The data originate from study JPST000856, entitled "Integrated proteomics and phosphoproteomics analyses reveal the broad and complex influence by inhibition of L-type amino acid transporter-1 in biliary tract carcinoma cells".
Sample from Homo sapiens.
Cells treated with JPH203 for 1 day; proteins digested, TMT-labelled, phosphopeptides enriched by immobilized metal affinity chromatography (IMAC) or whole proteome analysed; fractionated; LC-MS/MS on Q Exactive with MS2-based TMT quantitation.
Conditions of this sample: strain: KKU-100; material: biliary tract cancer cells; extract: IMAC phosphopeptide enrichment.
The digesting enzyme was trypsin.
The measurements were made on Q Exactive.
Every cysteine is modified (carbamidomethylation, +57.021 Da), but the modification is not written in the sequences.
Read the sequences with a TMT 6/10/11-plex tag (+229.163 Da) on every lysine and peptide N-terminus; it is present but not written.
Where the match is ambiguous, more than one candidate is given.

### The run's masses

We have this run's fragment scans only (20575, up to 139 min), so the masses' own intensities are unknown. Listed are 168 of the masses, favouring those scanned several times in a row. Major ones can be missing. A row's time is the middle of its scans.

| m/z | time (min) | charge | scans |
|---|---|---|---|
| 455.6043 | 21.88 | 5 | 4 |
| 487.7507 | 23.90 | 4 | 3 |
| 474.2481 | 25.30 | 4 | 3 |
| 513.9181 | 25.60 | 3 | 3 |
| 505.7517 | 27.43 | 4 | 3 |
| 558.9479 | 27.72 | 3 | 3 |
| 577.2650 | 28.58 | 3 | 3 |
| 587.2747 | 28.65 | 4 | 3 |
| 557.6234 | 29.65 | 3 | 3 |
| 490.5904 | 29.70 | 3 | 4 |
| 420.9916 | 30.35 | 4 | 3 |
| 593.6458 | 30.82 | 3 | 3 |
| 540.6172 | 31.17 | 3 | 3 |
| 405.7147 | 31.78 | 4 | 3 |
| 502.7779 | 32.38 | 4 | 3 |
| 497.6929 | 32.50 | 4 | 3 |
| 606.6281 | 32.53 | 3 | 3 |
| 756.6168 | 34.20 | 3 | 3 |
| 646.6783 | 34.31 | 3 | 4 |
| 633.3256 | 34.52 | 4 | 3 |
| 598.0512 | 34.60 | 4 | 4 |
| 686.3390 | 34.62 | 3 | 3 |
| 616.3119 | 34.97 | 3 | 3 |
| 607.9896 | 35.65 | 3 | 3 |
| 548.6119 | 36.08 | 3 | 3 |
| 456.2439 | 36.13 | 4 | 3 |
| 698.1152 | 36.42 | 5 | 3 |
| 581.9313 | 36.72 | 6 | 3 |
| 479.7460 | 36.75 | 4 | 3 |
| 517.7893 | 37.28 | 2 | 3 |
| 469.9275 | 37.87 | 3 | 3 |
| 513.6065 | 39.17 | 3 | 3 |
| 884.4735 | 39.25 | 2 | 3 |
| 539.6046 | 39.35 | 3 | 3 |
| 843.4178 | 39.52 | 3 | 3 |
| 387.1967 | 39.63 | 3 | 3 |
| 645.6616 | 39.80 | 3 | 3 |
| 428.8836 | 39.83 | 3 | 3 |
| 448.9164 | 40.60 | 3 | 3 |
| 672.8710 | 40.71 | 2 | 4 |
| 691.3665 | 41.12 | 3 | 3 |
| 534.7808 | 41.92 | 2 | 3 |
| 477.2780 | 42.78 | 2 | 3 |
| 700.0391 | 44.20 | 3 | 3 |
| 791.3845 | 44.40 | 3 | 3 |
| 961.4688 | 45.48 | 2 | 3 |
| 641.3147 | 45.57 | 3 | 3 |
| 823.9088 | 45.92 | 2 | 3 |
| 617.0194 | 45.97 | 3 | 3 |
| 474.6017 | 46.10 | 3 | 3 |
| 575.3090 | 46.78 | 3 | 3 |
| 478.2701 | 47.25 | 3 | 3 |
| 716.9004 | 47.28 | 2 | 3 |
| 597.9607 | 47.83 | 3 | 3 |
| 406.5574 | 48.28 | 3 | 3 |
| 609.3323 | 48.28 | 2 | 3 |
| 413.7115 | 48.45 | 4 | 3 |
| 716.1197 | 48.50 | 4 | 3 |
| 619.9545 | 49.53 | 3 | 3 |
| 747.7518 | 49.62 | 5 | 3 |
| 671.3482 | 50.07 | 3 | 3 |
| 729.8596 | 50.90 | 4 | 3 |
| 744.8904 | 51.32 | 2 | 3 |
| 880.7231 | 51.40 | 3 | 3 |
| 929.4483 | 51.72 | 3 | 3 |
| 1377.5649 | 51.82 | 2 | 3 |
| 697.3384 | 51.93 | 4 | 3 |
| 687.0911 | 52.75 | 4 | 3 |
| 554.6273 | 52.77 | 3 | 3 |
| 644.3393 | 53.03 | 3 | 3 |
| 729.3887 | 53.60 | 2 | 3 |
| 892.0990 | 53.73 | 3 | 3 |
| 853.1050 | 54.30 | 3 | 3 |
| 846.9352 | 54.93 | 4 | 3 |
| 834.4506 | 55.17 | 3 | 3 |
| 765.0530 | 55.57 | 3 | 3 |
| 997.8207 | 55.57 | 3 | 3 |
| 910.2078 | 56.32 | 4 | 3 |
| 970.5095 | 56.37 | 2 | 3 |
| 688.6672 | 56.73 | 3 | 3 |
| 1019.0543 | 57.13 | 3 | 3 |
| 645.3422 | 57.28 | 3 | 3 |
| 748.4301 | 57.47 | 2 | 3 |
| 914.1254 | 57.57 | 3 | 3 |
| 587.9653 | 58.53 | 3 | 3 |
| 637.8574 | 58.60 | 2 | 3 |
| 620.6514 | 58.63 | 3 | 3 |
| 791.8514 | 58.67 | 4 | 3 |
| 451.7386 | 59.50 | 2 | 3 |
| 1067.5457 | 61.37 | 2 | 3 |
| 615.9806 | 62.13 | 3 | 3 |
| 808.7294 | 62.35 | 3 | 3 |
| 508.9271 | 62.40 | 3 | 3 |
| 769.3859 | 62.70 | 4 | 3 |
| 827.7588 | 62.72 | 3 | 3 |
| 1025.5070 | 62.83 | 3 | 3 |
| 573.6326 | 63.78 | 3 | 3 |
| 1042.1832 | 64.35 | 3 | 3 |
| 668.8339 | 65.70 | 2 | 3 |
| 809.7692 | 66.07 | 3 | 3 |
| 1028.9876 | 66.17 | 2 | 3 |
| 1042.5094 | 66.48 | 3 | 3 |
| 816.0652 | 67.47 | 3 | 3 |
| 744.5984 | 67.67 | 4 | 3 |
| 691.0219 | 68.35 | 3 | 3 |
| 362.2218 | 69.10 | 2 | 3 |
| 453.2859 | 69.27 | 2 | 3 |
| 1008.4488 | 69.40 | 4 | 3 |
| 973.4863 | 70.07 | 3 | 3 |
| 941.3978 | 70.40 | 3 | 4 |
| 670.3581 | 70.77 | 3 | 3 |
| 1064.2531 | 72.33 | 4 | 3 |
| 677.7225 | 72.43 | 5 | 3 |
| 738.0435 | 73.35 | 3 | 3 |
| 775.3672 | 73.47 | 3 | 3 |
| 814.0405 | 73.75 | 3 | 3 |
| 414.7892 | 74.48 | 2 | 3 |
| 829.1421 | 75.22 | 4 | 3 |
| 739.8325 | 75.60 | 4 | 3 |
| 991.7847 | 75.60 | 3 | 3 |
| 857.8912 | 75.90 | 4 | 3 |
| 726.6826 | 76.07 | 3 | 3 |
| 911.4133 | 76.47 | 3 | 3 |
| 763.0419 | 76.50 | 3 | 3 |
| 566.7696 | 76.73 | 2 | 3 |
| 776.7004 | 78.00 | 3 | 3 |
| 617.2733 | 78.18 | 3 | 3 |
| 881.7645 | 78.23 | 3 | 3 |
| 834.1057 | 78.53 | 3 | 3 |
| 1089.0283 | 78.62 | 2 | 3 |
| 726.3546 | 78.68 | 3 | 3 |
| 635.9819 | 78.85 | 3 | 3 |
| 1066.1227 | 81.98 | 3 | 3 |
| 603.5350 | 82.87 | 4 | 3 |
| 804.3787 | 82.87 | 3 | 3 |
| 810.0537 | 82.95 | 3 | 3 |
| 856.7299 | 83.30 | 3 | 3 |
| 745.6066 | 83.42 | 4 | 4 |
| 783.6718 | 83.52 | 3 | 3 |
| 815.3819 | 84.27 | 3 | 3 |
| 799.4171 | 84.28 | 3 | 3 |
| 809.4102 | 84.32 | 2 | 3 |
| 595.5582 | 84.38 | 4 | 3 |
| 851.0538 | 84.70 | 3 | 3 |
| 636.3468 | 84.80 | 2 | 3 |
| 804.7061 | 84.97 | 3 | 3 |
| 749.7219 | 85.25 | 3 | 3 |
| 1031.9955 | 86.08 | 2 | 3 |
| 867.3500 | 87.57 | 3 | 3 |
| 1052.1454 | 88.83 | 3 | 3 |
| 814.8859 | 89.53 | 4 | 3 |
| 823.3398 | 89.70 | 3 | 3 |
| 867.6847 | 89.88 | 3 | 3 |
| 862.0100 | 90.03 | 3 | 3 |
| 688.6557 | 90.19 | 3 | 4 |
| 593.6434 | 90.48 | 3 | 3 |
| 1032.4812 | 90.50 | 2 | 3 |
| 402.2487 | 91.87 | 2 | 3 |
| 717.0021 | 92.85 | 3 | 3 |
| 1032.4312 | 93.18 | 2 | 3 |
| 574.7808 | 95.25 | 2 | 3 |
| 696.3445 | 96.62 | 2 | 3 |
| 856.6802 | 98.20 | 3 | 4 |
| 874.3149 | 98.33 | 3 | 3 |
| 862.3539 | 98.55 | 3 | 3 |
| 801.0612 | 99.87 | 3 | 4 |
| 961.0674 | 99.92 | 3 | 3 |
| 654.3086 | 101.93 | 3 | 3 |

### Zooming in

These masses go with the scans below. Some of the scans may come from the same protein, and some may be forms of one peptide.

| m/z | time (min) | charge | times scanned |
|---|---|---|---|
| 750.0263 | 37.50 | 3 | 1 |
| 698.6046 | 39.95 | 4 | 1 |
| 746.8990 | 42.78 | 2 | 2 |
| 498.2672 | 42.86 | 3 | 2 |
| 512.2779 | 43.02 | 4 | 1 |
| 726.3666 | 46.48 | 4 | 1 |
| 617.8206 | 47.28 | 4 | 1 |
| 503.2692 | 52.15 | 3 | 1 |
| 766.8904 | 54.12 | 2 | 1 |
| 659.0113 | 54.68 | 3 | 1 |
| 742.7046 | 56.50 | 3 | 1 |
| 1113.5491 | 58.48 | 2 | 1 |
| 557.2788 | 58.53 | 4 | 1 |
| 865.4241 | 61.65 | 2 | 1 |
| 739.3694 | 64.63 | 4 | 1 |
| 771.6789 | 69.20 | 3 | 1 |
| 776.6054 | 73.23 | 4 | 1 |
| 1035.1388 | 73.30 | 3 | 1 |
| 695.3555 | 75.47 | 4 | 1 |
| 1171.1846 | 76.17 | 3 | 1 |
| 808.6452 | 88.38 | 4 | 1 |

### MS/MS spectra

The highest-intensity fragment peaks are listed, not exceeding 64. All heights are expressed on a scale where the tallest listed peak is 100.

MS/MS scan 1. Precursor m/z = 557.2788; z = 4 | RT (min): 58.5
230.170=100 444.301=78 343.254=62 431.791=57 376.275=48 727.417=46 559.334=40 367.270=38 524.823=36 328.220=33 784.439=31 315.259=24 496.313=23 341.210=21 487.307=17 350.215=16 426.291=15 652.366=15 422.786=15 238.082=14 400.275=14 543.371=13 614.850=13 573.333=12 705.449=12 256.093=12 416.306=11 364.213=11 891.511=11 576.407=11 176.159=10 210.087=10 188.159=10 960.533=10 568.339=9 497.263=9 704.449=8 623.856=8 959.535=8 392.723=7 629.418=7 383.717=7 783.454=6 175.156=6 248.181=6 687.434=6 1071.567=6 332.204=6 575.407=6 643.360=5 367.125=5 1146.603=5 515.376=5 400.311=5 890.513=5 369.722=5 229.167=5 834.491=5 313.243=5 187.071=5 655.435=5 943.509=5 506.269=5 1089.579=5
Peaks accounted for: y(1)+ at 376.275; y(2)++ at 367.270; y(3)++ at 431.791; y(4)++ at 496.313; y(5)++ at 524.823; y(5)+++ at 350.215; b(1)+ at 343.254; b(2)+ at 444.301; b(3)+ at 543.371; y(3)-H2O++ at 422.786; y(4)-H2O++ at 487.307; y(6)-H3PO4++ at 559.334; y(7)-H3PO4++ at 623.856; y(8)-H3PO4++ at 652.366; b(2)-H2O+ at 426.291; b(5)-H3PO4+ at 727.417; b(6)-H3PO4+ at 784.439; a(1)+ at 315.259; a(2)+ at 416.306; a(3)+ at 515.376; internal-GE at 187.071; whole tag at 230.170
Putative peptide: LTVS(+79.97)DGES(+79.97)GEEKK
Estimated confidence: very high
From: Transcriptional regulator ATRX (ATRX, P46100)

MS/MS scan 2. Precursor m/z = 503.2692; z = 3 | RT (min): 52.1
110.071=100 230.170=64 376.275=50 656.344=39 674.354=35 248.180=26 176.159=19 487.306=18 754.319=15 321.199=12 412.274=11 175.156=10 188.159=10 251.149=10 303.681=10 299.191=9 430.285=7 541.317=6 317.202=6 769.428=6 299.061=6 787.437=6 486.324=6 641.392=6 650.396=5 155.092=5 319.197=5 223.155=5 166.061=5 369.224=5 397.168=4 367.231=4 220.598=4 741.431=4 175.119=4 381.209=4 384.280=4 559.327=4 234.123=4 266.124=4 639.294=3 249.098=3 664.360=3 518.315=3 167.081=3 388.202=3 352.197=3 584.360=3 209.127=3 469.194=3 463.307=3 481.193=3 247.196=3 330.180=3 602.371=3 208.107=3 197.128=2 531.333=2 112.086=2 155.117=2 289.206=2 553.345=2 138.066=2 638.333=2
Peaks accounted for: y(1)+ at 376.275; y(3)+ at 641.392; y(3)++ at 321.199; b(1)+ at 397.168; b(3)+ at 639.294; b(4)+ at 754.319; y(2)-H2O+ at 486.324; y(2)-NH3+ at 487.306; y(4)-NH3++ at 369.224; b(2)-H3PO4+ at 412.274; b(3)-H3PO4+ at 541.317; b(4)-H3PO4+ at 656.344; b(5)-H3PO4+ at 769.428; internal-LH-CO at 223.155; internal-LH at 251.149; internal-HQ at 266.124; imm(H) at 110.071; whole tag at 230.170
Putative peptide: S(+79.97)LEDLHQK
Estimated confidence: very high
From: Unconventional myosin-IXa (MYO9A, B2RTY4)

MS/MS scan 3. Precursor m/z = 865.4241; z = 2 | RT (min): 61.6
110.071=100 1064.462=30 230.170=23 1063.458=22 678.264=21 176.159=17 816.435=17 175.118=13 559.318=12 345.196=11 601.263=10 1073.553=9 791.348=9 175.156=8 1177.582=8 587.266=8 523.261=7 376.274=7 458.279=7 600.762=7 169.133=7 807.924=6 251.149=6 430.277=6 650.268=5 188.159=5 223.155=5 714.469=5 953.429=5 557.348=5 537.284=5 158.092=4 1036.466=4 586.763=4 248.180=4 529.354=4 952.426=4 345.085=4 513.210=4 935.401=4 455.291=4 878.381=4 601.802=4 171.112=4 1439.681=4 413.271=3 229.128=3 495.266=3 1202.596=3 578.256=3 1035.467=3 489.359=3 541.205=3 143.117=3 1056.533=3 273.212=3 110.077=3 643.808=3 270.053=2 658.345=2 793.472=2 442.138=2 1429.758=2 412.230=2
Peaks accounted for: y(1)+ at 175.118; y(4)+ at 430.277; y(5)+ at 559.318; y(11)+ at 1177.582; y(1)-NH3+ at 158.092; y(2)-NH3+ at 229.128; b(2)-H3PO4+ at 455.291; b(8)-H3PO4+ at 1073.553; b(8)-H3PO4++ at 537.284; b(9)-H3PO4+ at 1202.596; b(9)-H3PO4++ at 601.802; b(10)-H3PO4++ at 658.345; p-H3PO4++ at 816.435; whole tag at 230.170
Putative peptide: S(+79.97)RPTSFADELAAR
Estimated confidence: high
From: WASH complex subunit 2A (WASHC2A, Q641Q2) (or a close relative)

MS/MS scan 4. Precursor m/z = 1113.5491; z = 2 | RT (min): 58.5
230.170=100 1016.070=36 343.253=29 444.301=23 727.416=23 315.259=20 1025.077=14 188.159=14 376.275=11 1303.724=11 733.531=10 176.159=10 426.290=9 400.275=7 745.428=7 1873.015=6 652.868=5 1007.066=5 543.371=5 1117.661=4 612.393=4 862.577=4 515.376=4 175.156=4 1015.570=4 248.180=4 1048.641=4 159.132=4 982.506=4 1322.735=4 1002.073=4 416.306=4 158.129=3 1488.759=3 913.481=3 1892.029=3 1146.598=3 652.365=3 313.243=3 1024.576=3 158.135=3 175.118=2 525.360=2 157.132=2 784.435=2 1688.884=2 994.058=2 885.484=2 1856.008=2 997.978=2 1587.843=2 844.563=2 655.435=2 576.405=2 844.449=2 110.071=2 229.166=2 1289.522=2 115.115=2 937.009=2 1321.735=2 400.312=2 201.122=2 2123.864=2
The same neutral mass as scan 1, in a different charge state and at about the same time. The peaks in common include that scan's b(1)+, b(2)+, b(3)+ and y(1)+.
Peaks accounted for: y(1)+ at 376.275; y(2)+ at 733.531; y(3)+ at 862.577; y(5)+ at 1048.641; b(1)+ at 343.253; b(2)+ at 444.301; b(3)+ at 543.371; y(3)-H2O+ at 844.563; y(6)-H3PO4+ at 1117.661; y(8)-H3PO4+ at 1303.724; y(8)-H3PO4++ at 652.365; b(2)-H2O+ at 426.290; b(3)-H2O+ at 525.360; b(4)-H3PO4+ at 612.393; b(5)-H3PO4+ at 727.416; b(6)-H3PO4+ at 784.435; b(7)-H3PO4+ at 913.481; a(1)+ at 315.259; a(2)+ at 416.306; a(3)+ at 515.376; whole tag at 230.170
Putative peptide: LTVS(+79.97)DGES(+79.97)GEEKK
Estimated confidence: very high
From: Transcriptional regulator ATRX (ATRX, P46100)

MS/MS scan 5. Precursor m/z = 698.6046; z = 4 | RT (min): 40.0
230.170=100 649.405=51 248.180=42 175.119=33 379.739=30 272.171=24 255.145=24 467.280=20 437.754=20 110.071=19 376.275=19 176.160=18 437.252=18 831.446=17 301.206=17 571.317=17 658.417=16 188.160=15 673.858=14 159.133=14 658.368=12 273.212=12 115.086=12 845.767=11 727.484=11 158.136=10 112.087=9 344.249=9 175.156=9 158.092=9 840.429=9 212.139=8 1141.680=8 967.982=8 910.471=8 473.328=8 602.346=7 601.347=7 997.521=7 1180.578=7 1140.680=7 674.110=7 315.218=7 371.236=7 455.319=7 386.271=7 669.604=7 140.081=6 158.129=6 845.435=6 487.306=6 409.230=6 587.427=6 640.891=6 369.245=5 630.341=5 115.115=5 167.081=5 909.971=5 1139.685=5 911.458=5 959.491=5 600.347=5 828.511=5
Peaks accounted for: y(1)+ at 376.275; y(5)+ at 840.429; b(1)+ at 301.206; a(1)+ at 273.212; whole tag at 230.170
Putative peptide: AGQSDPFLGMIMGLGGGMDFDSK at M+2
Estimated confidence: low
From: NAD-dependent protein deacetylase sirtuin-2 (SIRT2, Q8IXJ6), if the peptide is right

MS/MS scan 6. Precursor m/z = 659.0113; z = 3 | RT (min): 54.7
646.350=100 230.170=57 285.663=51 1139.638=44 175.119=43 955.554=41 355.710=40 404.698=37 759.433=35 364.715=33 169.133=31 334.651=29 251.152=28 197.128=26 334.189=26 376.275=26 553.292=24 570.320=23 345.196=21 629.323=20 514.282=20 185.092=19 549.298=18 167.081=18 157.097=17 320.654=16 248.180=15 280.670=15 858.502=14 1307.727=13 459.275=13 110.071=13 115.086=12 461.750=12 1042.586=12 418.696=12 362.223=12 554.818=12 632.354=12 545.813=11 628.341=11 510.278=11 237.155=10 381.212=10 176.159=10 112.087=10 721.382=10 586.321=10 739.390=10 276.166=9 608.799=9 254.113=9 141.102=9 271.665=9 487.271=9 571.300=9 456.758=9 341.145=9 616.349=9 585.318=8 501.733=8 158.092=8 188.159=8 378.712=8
Peaks accounted for: y(1)+ at 175.119; y(5)+ at 549.298; y(6)+ at 646.350; y(7)+ at 759.433; y(8)+ at 858.502; y(9)+ at 955.554; y(10)+ at 1042.586; y(11)+ at 1139.638; y(11)++ at 570.320; y(13)+ at 1307.727; b(1)+ at 345.196; b(2)++ at 251.152; b(3)++ at 334.651; b(5)++ at 418.696; b(9)++ at 608.799; y(1)-NH3+ at 158.092; y(6)-H2O+ at 628.341; y(6)-NH3+ at 629.323; b(3)-H3PO4++ at 285.663; b(4)-H3PO4++ at 334.189; b(7)-H3PO4++ at 461.750; b(7)-H2O++ at 501.733; b(8)-H3PO4++ at 510.278; b(10)-H3PO4++ at 616.349; internal-PS-CO at 157.097; internal-PS-H2O at 167.081; internal-PV-CO at 169.133; internal-PS at 185.092; internal-PV at 197.128; internal-PSPV at 381.212; imm(R-NH3) at 112.087; whole tag at 230.170
Putative peptide: DRS(+79.97)PAPSPVLPSSSLR
Estimated confidence: very high
From: Cullin-9 (CUL9, Q8IWT3)

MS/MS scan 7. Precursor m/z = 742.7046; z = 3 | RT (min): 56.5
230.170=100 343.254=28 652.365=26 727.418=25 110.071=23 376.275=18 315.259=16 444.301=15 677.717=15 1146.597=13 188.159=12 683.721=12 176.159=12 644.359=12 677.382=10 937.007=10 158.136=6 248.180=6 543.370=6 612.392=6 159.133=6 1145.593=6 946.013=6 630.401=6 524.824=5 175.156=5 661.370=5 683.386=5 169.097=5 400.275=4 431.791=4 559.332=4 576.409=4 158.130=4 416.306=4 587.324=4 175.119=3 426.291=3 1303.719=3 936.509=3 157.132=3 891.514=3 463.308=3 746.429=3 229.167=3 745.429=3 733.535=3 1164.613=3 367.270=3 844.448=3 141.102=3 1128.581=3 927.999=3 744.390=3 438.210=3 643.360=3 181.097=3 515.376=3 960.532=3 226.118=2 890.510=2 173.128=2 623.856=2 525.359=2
The same neutral mass as scan 1, in a different charge state, but 2 min earlier. The peaks in common include scan 1's b(1)+, b(2)+, b(3)+, y(1)+, y(2)++, y(3)++ and y(5)++.
Peaks accounted for: y(1)+ at 376.275; y(2)+ at 733.535; y(2)++ at 367.270; y(3)++ at 431.791; y(5)++ at 524.824; b(1)+ at 343.254; b(2)+ at 444.301; b(3)+ at 543.370; y(6)-H3PO4++ at 559.332; y(7)-H3PO4++ at 623.856; y(8)-H3PO4+ at 1303.719; y(8)-H3PO4++ at 652.365; b(2)-H2O+ at 426.291; b(3)-H2O+ at 525.359; b(4)-H3PO4+ at 612.392; b(5)-H3PO4+ at 727.418; a(1)+ at 315.259; a(2)+ at 416.306; a(3)+ at 515.376; whole tag at 230.170
Putative peptide: LTVS(+79.97)DGES(+79.97)GEEKK
Estimated confidence: very high
From: Transcriptional regulator ATRX (ATRX, P46100)

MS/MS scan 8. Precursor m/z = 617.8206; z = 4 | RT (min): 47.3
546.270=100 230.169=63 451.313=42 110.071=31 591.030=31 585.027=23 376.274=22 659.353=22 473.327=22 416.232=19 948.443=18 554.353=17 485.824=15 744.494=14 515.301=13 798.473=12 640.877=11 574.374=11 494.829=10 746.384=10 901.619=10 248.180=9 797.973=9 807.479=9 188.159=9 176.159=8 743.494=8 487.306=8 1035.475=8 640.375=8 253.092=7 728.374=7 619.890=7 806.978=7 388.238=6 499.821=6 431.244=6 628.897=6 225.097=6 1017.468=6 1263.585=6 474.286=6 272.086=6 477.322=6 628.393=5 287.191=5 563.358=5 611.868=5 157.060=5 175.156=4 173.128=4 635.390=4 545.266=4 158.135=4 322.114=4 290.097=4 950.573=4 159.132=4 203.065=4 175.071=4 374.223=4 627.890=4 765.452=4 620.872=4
Peaks accounted for: y(1)+ at 376.274; y(4)+ at 901.619; y(4)++ at 451.313; b(1)+ at 287.191; b(2)+ at 374.223; b(3)+ at 431.244; b(4)+ at 546.270; b(5)+ at 659.353; b(6)+ at 746.384; b(8)+ at 948.443; b(9)+ at 1035.475; b(11)+ at 1263.585; y(5)-H3PO4++ at 485.824; y(6)-H3PO4++ at 554.353; y(7)-H3PO4++ at 611.868; b(6)-H2O+ at 728.374; b(9)-H2O+ at 1017.468; internal-SS-H2O at 157.060; internal-SS at 175.071; internal-SD at 203.065; internal-DH-CO at 225.097; internal-DH at 253.092; internal-SSD-H2O at 272.086; internal-SSD at 290.097; imm(H) at 110.071; whole tag at 230.169
Putative peptide: GSGDISSDSIDHS(+79.97)PAKK
Estimated confidence: very high
From: Histone-lysine N-methyltransferase SUV39H2 (SUV39H2, Q9H5I1)

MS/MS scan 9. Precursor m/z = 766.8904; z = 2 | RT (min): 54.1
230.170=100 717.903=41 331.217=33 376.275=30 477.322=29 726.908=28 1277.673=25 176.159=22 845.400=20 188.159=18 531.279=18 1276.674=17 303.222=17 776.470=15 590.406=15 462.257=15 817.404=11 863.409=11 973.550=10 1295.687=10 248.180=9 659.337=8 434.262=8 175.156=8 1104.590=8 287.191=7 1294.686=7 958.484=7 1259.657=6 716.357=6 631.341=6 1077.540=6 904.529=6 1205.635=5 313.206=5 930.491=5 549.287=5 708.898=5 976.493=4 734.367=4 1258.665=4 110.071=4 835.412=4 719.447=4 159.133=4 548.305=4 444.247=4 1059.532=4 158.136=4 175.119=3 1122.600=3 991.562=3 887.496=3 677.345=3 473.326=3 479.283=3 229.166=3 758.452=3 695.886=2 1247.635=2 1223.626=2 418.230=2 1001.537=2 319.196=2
Peaks accounted for: y(1)+ at 376.275; y(2)+ at 477.322; y(3)+ at 590.406; y(4)+ at 719.447; y(5)+ at 776.470; y(6)+ at 904.529; b(1)+ at 331.217; b(2)+ at 462.257; y(5)-H2O+ at 758.452; y(6)-NH3+ at 887.496; y(7)-H3PO4+ at 973.550; y(8)-H3PO4+ at 1104.590; b(2)-H2O+ at 444.247; b(3)-H3PO4+ at 531.279; b(4)-H3PO4+ at 659.337; b(5)-H3PO4+ at 716.357; b(6)-H3PO4+ at 845.400; b(7)-H3PO4+ at 958.484; b(8)-H3PO4+ at 1059.532; a(1)+ at 303.222; a(2)+ at 434.262; p-H3PO4++ at 717.903; whole tag at 230.170
Putative peptide: TMS(+79.97)QGEITK
Estimated confidence: very high
From: Unconventional myosin-IXa (MYO9A, B2RTY4)

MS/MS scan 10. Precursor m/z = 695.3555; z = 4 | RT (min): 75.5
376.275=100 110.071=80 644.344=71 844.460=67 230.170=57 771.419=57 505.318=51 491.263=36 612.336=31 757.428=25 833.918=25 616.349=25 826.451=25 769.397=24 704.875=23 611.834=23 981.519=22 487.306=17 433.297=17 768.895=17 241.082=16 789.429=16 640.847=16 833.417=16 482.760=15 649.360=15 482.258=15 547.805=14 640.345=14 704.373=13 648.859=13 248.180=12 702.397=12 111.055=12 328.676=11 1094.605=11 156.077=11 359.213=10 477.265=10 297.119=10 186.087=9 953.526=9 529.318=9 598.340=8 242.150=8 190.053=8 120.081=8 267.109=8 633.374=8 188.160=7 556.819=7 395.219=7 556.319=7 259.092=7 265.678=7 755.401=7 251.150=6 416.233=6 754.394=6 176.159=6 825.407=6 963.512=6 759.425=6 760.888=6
Peaks accounted for: y(1)+ at 376.275; y(2)+ at 505.318; y(3)+ at 633.374; b(1)+ at 359.213; b(2)+ at 416.233; b(3)+ at 529.318; b(4)+ at 644.344; b(5)+ at 757.428; b(6)+ at 844.460; b(7)+ at 981.519; b(7)++ at 491.263; b(8)+ at 1094.605; b(8)++ at 547.805; b(9)++ at 611.834; b(10)++ at 640.345; b(11)++ at 704.373; b(12)++ at 768.895; b(13)++ at 833.417; y(2)-H2O+ at 487.306; y(3)-NH3+ at 616.349; y(4)-H3PO4+ at 702.397; y(5)-H3PO4+ at 789.429; y(5)-H3PO4++ at 395.219; b(6)-H2O+ at 826.451; b(7)-H2O+ at 963.512; b(7)-H2O++ at 482.258; a(7)+ at 953.526; internal-QG at 186.087; internal-EE-H2O at 241.082; internal-LQ at 242.150; internal-HL at 251.150; internal-EE at 259.092; imm(H) at 110.071; whole tag at 230.170; b(7)-H2O++ isotope at 482.760; b(9)++ isotope at 612.336; b(10)++ isotope at 640.847; b(12)++ isotope at 769.397; b(13)++ isotope at 833.918
Putative peptide: EGLDISHLQGQEELLSS(+79.97)QEK
Estimated confidence: high
Alternatives: EGLDISHLQGQEELLS(+79.97)SQEK [very low]
From: Solute carrier family 12 member 2 (SLC12A2, P55011)

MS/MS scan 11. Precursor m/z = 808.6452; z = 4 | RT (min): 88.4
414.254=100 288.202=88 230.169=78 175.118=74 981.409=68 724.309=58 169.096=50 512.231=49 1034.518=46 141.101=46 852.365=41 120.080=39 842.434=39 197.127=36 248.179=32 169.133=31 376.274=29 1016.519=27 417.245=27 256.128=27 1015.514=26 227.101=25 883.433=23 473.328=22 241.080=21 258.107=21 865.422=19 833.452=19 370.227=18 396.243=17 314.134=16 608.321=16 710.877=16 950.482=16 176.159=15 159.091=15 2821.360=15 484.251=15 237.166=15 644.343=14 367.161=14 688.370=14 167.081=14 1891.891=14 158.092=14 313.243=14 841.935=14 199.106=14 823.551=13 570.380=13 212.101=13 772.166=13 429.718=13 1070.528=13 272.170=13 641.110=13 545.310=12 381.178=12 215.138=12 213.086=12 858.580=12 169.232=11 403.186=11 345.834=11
Peaks accounted for: y(1)+ at 175.118; y(2)+ at 288.202; y(3)+ at 417.245; y(8)+ at 1015.514; y(13)++ at 841.935; b(2)+ at 512.231; b(4)+ at 724.309; b(5)+ at 852.365; b(6)+ at 981.409; y(1)-NH3+ at 158.092; b(2)-H3PO4+ at 414.254; b(6)-H3PO4+ at 883.433; internal-PAS at 256.128; internal-SEP at 314.134; imm(W) at 159.091; whole tag at 230.169; y(8)+ isotope at 1016.519
Putative peptide: TT(+79.97)PDQELAPASEPVWERPWSVEEIR
Estimated confidence: high
From: WASH complex subunit 2A (WASHC2A, Q641Q2)

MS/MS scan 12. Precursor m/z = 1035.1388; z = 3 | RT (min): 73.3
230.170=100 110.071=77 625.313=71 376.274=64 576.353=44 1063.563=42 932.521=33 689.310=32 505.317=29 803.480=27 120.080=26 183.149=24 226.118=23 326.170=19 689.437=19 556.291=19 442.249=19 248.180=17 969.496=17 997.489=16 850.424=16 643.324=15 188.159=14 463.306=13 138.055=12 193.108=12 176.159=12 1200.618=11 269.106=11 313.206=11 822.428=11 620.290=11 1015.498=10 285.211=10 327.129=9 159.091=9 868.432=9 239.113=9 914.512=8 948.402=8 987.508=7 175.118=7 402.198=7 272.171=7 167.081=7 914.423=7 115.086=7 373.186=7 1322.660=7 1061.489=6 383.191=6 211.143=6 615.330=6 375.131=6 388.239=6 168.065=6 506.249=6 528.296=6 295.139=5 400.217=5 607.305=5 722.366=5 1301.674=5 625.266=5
Peaks accounted for: y(1)+ at 376.274; y(2)+ at 505.317; y(3)+ at 576.353; y(4)+ at 689.437; y(5)+ at 803.480; y(6)+ at 932.521; y(7)+ at 1063.563; y(8)+ at 1200.618; y(9)+ at 1301.674; b(2)+ at 506.249; b(3)+ at 620.290; y(6)-H2O+ at 914.512; b(2)-CH4SO+ at 442.249; b(3)-CH4SO+ at 556.291; b(4)-H3PO4+ at 689.310; b(6)-H3PO4+ at 914.423; b(6)-CH4SO+ at 948.402; b(7)-H3PO4+ at 1061.489; internal-PI-CO at 183.149; internal-PI at 211.143; internal-PQ at 226.118; internal-TH at 239.113; internal-HM at 269.106; internal-PID at 326.170; internal-PQF at 373.186; internal-MEN at 375.131; internal-PIDG at 383.191; imm(H) at 110.071; imm(F) at 120.080; whole tag at 230.170
Putative peptide: M(+15.99)ENS(+79.97)PQFPIDGCTTHMENLAEK
Estimated confidence: very high
From: Metal transporter CNNM4 (CNNM4, Q6P4Q7)

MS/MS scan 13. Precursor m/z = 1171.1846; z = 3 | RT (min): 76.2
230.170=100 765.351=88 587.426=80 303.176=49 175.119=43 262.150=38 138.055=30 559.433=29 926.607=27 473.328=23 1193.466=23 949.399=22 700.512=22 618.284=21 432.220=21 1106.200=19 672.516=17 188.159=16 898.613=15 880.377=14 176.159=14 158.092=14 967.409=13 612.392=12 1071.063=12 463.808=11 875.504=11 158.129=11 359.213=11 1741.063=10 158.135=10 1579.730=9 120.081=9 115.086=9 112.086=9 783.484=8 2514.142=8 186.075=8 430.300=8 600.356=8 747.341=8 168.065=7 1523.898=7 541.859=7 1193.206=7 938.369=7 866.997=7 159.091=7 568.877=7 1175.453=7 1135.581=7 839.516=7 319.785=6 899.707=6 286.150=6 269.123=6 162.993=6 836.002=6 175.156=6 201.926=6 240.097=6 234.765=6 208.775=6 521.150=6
Peaks accounted for: y(1)+ at 175.119; y(2)+ at 303.176; y(3)+ at 432.220; y(5)+ at 618.284; y(6)+ at 765.351; y(7)+ at 880.377; b(1)+ at 587.426; b(2)+ at 700.512; b(4)+ at 926.607; b(4)++ at 463.808; b(6)++ at 568.877; b(7)++ at 612.392; b(9)++ at 783.484; y(1)-NH3+ at 158.092; y(2)-NH3+ at 286.150; y(6)-H2O+ at 747.341; y(8)-H3PO4+ at 949.399; y(10)-H3PO4+ at 1193.466; b(11)-H3PO4++ at 875.504; a(1)+ at 559.433; a(2)+ at 672.516; a(4)+ at 898.613; imm(R-NH3) at 112.086; imm(F) at 120.081; imm(W) at 159.091; whole tag at 230.170
Putative peptide: KLPEPLSWRS(+79.97)DEEDEDS(+79.97)DFGEEQR
Estimated confidence: very high
From: Glycerol-3-phosphate acyltransferase 1, mitochondrial (GPAM, Q9HCL2)

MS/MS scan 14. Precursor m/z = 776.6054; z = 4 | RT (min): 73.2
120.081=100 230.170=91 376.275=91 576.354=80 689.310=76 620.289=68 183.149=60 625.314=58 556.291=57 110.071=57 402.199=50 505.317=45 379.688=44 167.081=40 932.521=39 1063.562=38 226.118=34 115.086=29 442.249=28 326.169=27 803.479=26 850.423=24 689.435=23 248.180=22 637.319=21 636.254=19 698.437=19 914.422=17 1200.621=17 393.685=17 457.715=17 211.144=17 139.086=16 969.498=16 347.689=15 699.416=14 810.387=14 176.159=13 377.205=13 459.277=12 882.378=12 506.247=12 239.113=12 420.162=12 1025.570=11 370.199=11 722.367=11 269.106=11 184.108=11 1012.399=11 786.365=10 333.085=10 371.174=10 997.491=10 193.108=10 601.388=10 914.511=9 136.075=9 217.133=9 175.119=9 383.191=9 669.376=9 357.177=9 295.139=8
The same neutral mass as scan 12, in a different charge state and at about the same time. Shared peaks include that scan's y(1)+, y(2)+, y(3)+, y(4)+, y(5)+, y(6)+, y(7)+ and y(8)+.
Peaks accounted for: y(1)+ at 376.275; y(2)+ at 505.317; y(3)+ at 576.354; y(4)+ at 689.435; y(5)+ at 803.479; y(6)+ at 932.521; y(7)+ at 1063.562; y(8)+ at 1200.621; y(12)++ at 810.387; b(1)+ at 377.205; b(2)+ at 506.247; b(3)+ at 620.289; b(6)+ at 1012.399; y(6)-H2O+ at 914.511; b(2)-CH4SO+ at 442.249; b(3)-CH4SO+ at 556.291; b(4)-H3PO4+ at 689.310; b(5)-H3PO4+ at 786.365; b(6)-H3PO4+ at 914.422; internal-PI-CO at 183.149; internal-PI at 211.144; internal-PQ at 226.118; internal-TH at 239.113; internal-HM at 269.106; internal-PID at 326.169; internal-DGC at 333.085; internal-ENL at 357.177; internal-PIDG at 383.191; imm(H) at 110.071; imm(F) at 120.081; whole tag at 230.170
Putative peptide: M(+15.99)ENS(+79.97)PQFPIDGCTTHMENLAEK
Estimated confidence: very high
From: Metal transporter CNNM4 (CNNM4, Q6P4Q7)

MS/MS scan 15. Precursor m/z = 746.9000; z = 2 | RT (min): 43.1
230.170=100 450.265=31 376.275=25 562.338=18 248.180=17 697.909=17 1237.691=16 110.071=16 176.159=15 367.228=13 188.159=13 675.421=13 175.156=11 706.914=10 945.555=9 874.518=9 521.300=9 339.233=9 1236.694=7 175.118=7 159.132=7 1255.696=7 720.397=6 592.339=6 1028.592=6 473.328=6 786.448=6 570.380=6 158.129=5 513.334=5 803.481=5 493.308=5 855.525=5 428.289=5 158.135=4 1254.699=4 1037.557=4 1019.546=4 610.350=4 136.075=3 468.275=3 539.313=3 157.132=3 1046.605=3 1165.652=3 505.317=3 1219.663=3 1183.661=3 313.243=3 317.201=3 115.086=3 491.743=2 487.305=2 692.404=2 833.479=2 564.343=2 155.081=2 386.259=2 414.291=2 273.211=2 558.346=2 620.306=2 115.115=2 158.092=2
Peaks accounted for: y(1)+ at 376.275; y(2)+ at 505.317; y(3)+ at 562.338; y(4)+ at 675.421; y(5)+ at 803.481; y(6)+ at 874.518; y(7)+ at 945.555; b(1)+ at 367.228; y(2)-H2O+ at 487.305; y(5)-NH3+ at 786.448; y(8)-H3PO4+ at 1028.592; b(2)-H3PO4+ at 450.265; b(3)-H3PO4+ at 521.300; b(4)-H3PO4+ at 592.339; b(5)-H3PO4+ at 720.397; b(6)-H3PO4+ at 833.479; b(8)-H3PO4+ at 1019.546; a(1)+ at 339.233; p-H3PO4++ at 697.909; imm(H) at 110.071; whole tag at 230.170
Putative peptide: HT(+79.97)AAQLGEK
Estimated confidence: very high
From: Solute carrier family 12 member 2 (SLC12A2, P55011)

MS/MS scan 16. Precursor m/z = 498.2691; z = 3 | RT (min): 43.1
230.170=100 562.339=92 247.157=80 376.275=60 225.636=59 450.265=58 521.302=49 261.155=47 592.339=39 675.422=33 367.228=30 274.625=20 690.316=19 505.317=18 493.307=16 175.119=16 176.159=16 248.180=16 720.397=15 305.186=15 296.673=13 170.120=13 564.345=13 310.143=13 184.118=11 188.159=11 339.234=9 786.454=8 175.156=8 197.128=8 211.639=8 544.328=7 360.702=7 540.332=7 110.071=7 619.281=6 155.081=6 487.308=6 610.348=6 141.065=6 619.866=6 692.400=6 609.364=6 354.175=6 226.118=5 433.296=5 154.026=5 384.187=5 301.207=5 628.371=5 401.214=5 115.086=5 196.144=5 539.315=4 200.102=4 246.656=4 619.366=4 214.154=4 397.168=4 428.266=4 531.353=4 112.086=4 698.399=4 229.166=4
Same neutral mass as scan 15, in a different charge state and at about the same time. Shared peaks include that scan's b(1)+, y(1)+, y(2)+, y(3)+ and y(4)+.
Peaks accounted for: y(1)+ at 376.275; y(2)+ at 505.317; y(3)+ at 562.339; y(4)+ at 675.422; b(1)+ at 367.228; b(1)++ at 184.118; b(2)++ at 274.625; b(3)+ at 619.281; b(3)++ at 310.143; b(4)+ at 690.316; y(2)-H2O+ at 487.308; y(3)-H2O+ at 544.328; y(5)-NH3+ at 786.454; b(2)-H3PO4+ at 450.265; b(2)-H3PO4++ at 225.636; b(3)-H3PO4+ at 521.302; b(3)-H3PO4++ at 261.155; b(4)-H3PO4+ at 592.339; b(4)-H3PO4++ at 296.673; b(5)-H3PO4+ at 720.397; b(5)-H3PO4++ at 360.702; a(1)+ at 339.234; internal-AQ at 200.102; imm(H) at 110.071; whole tag at 230.170
Putative peptide: HT(+79.97)AAQLGEK
Estimated confidence: very high
From: Solute carrier family 12 member 2 (SLC12A2, P55011)

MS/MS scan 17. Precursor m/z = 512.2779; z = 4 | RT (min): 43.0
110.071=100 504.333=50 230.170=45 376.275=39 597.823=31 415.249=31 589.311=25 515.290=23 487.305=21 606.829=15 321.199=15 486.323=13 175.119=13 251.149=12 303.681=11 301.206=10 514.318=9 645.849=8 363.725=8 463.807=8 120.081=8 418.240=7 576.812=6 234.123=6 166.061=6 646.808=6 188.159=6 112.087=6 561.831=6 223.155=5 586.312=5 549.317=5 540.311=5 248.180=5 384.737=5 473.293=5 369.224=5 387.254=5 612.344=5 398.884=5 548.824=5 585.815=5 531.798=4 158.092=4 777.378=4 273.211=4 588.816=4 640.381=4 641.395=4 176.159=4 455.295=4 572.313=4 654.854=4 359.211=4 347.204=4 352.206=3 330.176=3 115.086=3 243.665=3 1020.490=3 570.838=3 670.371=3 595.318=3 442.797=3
Against scan 2, the neutral mass is about 538.30 Da heavier. The peaks in common include scan 2's y(1)+, y(3)+ and y(3)++.
Peaks accounted for: y(1)+ at 376.275; y(2)+ at 504.333; y(3)+ at 641.395; y(3)++ at 321.199; b(1)+ at 359.211; b(4)++ at 384.737; b(8)++ at 646.808; y(2)-H2O+ at 486.323; y(2)-NH3+ at 487.305; y(4)-NH3++ at 369.224; b(7)-H3PO4++ at 540.311; b(8)-H3PO4++ at 597.823; internal-LH-CO at 223.155; internal-LH at 251.149; imm(H) at 110.071; imm(R-NH3) at 112.087; whole tag at 230.170
Putative peptide: ERPRS(+79.97)LEDLHQK
Estimated confidence: very high
From: Unconventional myosin-IXa (MYO9A, B2RTY4)

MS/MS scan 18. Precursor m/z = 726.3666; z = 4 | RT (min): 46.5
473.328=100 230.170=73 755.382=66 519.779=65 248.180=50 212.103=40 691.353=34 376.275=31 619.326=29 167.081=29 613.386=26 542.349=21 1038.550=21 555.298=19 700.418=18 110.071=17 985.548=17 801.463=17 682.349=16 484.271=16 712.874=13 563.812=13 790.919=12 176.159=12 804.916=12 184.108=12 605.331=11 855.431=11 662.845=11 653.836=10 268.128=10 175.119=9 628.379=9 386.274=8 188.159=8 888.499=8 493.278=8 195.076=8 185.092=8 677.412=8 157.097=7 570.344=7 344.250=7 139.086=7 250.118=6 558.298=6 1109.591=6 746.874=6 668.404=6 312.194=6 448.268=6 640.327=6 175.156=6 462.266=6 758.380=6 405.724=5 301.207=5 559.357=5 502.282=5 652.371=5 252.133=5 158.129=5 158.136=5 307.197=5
Peaks accounted for: y(1)+ at 376.275; y(2)+ at 473.328; y(3)+ at 640.327; b(1)+ at 386.274; b(3)+ at 652.371; b(5)++ at 405.724; b(6)++ at 462.266; b(7)+ at 1038.550; b(7)++ at 519.779; b(8)+ at 1109.591; b(8)++ at 555.298; b(9)++ at 619.326; b(10)++ at 662.845; b(11)++ at 691.353; b(13)++ at 755.382; b(14)++ at 804.916; y(3)-H3PO4+ at 542.349; y(4)-H3PO4+ at 613.386; y(4)-H3PO4++ at 307.197; y(5)-H3PO4+ at 700.418; y(6)-H3PO4+ at 801.463; y(7)-H3PO4+ at 888.499; y(8)-H3PO4+ at 985.548; y(8)-H3PO4++ at 493.278; b(10)-H2O++ at 653.836; b(11)-H2O++ at 682.349; b(13)-NH3++ at 746.874; internal-GV at 157.097; internal-PS-H2O at 167.081; internal-PN-CO at 184.108; internal-PS at 185.092; internal-PN at 212.103; imm(H) at 110.071; whole tag at 230.170
Putative peptide: REHASIDAQSGAGVPNPSTSAS(+79.97)PK
Estimated confidence: very high
From: NAD-dependent protein deacetylase sirtuin-2 (SIRT2, Q8IXJ6)

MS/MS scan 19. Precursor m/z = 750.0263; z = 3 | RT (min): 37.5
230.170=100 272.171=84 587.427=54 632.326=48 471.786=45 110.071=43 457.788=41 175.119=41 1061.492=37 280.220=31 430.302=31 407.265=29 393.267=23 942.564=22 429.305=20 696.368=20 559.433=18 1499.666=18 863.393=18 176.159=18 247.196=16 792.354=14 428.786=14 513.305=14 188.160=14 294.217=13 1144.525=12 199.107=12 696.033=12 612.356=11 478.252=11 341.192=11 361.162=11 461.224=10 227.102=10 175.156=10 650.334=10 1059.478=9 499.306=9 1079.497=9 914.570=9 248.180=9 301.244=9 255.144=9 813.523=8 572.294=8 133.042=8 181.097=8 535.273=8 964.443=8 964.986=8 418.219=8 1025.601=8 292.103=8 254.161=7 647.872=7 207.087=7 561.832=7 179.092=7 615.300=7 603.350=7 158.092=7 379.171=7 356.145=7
Peaks accounted for: y(1)+ at 175.119; y(2)+ at 272.171; b(1)+ at 587.427; b(1)++ at 294.217; b(3)+ at 813.523; b(3)++ at 407.265; b(4)+ at 942.564; b(4)++ at 471.786; y(1)-NH3+ at 158.092; y(2)-H2O+ at 254.161; y(2)-NH3+ at 255.144; y(3)-H3PO4+ at 341.192; y(4)-H3PO4+ at 478.252; y(5)-H3PO4+ at 535.273; y(6)-H3PO4+ at 632.326; y(7)-H3PO4+ at 792.354; y(8)-H3PO4+ at 863.393; y(9)-H3PO4+ at 964.443; y(10)-H3PO4+ at 1061.492; b(5)-CH4SO+ at 1025.601; a(1)+ at 559.433; a(4)+ at 914.570; internal-PT-H2O at 181.097; internal-PT at 199.107; internal-PE at 227.102; internal-PEE at 356.145; imm(H) at 110.071; imm(C(cam)) at 133.042; whole tag at 230.170
Putative peptide: KPEEM(+15.99)PTACPGHS(+79.97)PR
Estimated confidence: very high
From: SWI/SNF-related matrix-associated actin-dependent regulator of chromatin subfamily A-like protein 1 (SMARCAL1, Q9NZC9)

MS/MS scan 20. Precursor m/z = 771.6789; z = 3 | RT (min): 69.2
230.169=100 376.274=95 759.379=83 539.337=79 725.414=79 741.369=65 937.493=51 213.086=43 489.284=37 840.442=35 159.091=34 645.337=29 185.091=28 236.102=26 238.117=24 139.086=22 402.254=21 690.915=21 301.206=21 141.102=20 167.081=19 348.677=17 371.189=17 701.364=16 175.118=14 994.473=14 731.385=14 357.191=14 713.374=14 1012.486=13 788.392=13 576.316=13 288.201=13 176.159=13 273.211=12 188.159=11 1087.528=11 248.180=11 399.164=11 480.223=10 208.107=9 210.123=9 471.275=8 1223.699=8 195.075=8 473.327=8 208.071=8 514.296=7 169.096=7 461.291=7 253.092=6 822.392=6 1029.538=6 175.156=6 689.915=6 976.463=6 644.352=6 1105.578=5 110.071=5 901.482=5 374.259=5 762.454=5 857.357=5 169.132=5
Peaks accounted for: y(1)+ at 376.274; y(2)+ at 539.337; y(3)+ at 725.414; y(4)+ at 840.442; y(5)+ at 937.493; y(7)+ at 1105.578; b(1)+ at 301.206; b(2)+ at 402.254; b(3)+ at 489.284; b(4)+ at 576.316; b(6)+ at 857.357; b(3)-H2O+ at 471.275; b(5)-H3PO4+ at 645.337; b(6)-H3PO4+ at 759.379; a(1)+ at 273.211; a(2)+ at 374.259; a(3)+ at 461.291; internal-PA-CO at 141.102; internal-PS-H2O at 167.081; internal-PA at 169.096; internal-PS at 185.091; internal-PD at 213.086; internal-PDW at 399.164; imm(W) at 159.091; whole tag at 230.169
Putative peptide: ATSSS(+79.97)NPSS(+79.97)PAPDWYK
Estimated confidence: moderate
Alternatives: ATSSS(+79.97)NPS(+79.97)SPAPDWYK [very low]
From: Transcriptional regulator ATRX (ATRX, P46100)

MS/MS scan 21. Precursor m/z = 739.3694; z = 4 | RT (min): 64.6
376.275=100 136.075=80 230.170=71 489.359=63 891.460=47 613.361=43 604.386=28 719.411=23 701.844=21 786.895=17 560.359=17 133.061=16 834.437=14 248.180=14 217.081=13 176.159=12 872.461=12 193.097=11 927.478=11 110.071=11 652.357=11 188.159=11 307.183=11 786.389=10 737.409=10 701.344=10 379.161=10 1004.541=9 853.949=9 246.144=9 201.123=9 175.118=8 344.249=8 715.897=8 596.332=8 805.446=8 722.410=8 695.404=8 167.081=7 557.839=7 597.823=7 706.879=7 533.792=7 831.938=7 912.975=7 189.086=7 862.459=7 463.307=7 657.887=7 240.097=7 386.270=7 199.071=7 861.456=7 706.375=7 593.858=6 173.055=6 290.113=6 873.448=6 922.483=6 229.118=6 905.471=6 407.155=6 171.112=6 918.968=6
Peaks accounted for: no assignments
Putative peptide: no confident match

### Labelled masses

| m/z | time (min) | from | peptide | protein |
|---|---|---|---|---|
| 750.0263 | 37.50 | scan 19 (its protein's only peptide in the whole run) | KPEEM(+15.99)PTACPGHS(+79.97)PR | SMARCAL1 (rests on one peptide) |
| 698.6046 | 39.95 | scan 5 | AGQSDPFLGMIMGLGGGMDFDSK at M+2 (only a guess) | SIRT2, if the peptide is right |
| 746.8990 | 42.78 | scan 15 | HT(+79.97)AAQLGEK | SLC12A2 |
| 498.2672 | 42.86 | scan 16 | HT(+79.97)AAQLGEK | SLC12A2 |
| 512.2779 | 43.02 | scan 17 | ERPRS(+79.97)LEDLHQK | MYO9A |
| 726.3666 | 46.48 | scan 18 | REHASIDAQSGAGVPNPSTSAS(+79.97)PK | SIRT2 |
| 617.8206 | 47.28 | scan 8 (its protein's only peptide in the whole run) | GSGDISSDSIDHS(+79.97)PAKK | SUV39H2 (rests on one peptide) |
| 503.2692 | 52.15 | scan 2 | S(+79.97)LEDLHQK | MYO9A |
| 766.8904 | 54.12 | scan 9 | TMS(+79.97)QGEITK | MYO9A |
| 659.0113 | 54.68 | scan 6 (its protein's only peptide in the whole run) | DRS(+79.97)PAPSPVLPSSSLR | CUL9 (rests on one peptide) |
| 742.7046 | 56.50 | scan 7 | LTVS(+79.97)DGES(+79.97)GEEKK | ATRX |
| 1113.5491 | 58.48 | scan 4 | LTVS(+79.97)DGES(+79.97)GEEKK | ATRX |
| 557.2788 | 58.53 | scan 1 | LTVS(+79.97)DGES(+79.97)GEEKK | ATRX |
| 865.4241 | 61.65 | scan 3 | S(+79.97)RPTSFADELAAR | WASHC2A (or a close relative) |
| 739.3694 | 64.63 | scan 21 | no label | - |
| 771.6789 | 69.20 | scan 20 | ATSSS(+79.97)NPSS(+79.97)PAPDWYK (site uncertain) | ATRX |
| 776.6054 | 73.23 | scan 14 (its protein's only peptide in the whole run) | M(+15.99)ENS(+79.97)PQFPIDGCTTHMENLAEK | CNNM4 (rests on one peptide) |
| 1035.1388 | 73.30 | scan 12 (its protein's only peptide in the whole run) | M(+15.99)ENS(+79.97)PQFPIDGCTTHMENLAEK | CNNM4 (rests on one peptide) |
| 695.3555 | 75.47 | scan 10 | EGLDISHLQGQEELLSS(+79.97)QEK (site uncertain) | SLC12A2 |
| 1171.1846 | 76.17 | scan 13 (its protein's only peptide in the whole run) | KLPEPLSWRS(+79.97)DEEDEDS(+79.97)DFGEEQR | GPAM (rests on one peptide) |
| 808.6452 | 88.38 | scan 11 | TT(+79.97)PDQELAPASEPVWERPWSVEEIR | WASHC2A |

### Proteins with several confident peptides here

- Scans 1, 4, 7 and 20: 2 peptides of Transcriptional regulator ATRX (ATRX, P46100). These scans cover residues 1345-1357 and 1988-2003 of its 2492 residues.
- Scans 2, 9 and 17: 3 peptides of Unconventional myosin-IXa (MYO9A, B2RTY4). These scans cover residues 1254-1265 and 1731-1739 of its 2548 residues.
- Scans 3 and 11: 2 peptides of WASH complex subunit 2A (WASHC2A, Q641Q2). These scans cover residues 5-29 and 284-296 of its 1341 residues. 1 of the peptides could also come from a close relative.
- Scans 10, 15 and 16: 2 peptides of Solute carrier family 12 member 2 (SLC12A2, P55011). These scans cover residues 229-237 and 924-943 of its 1212 residues.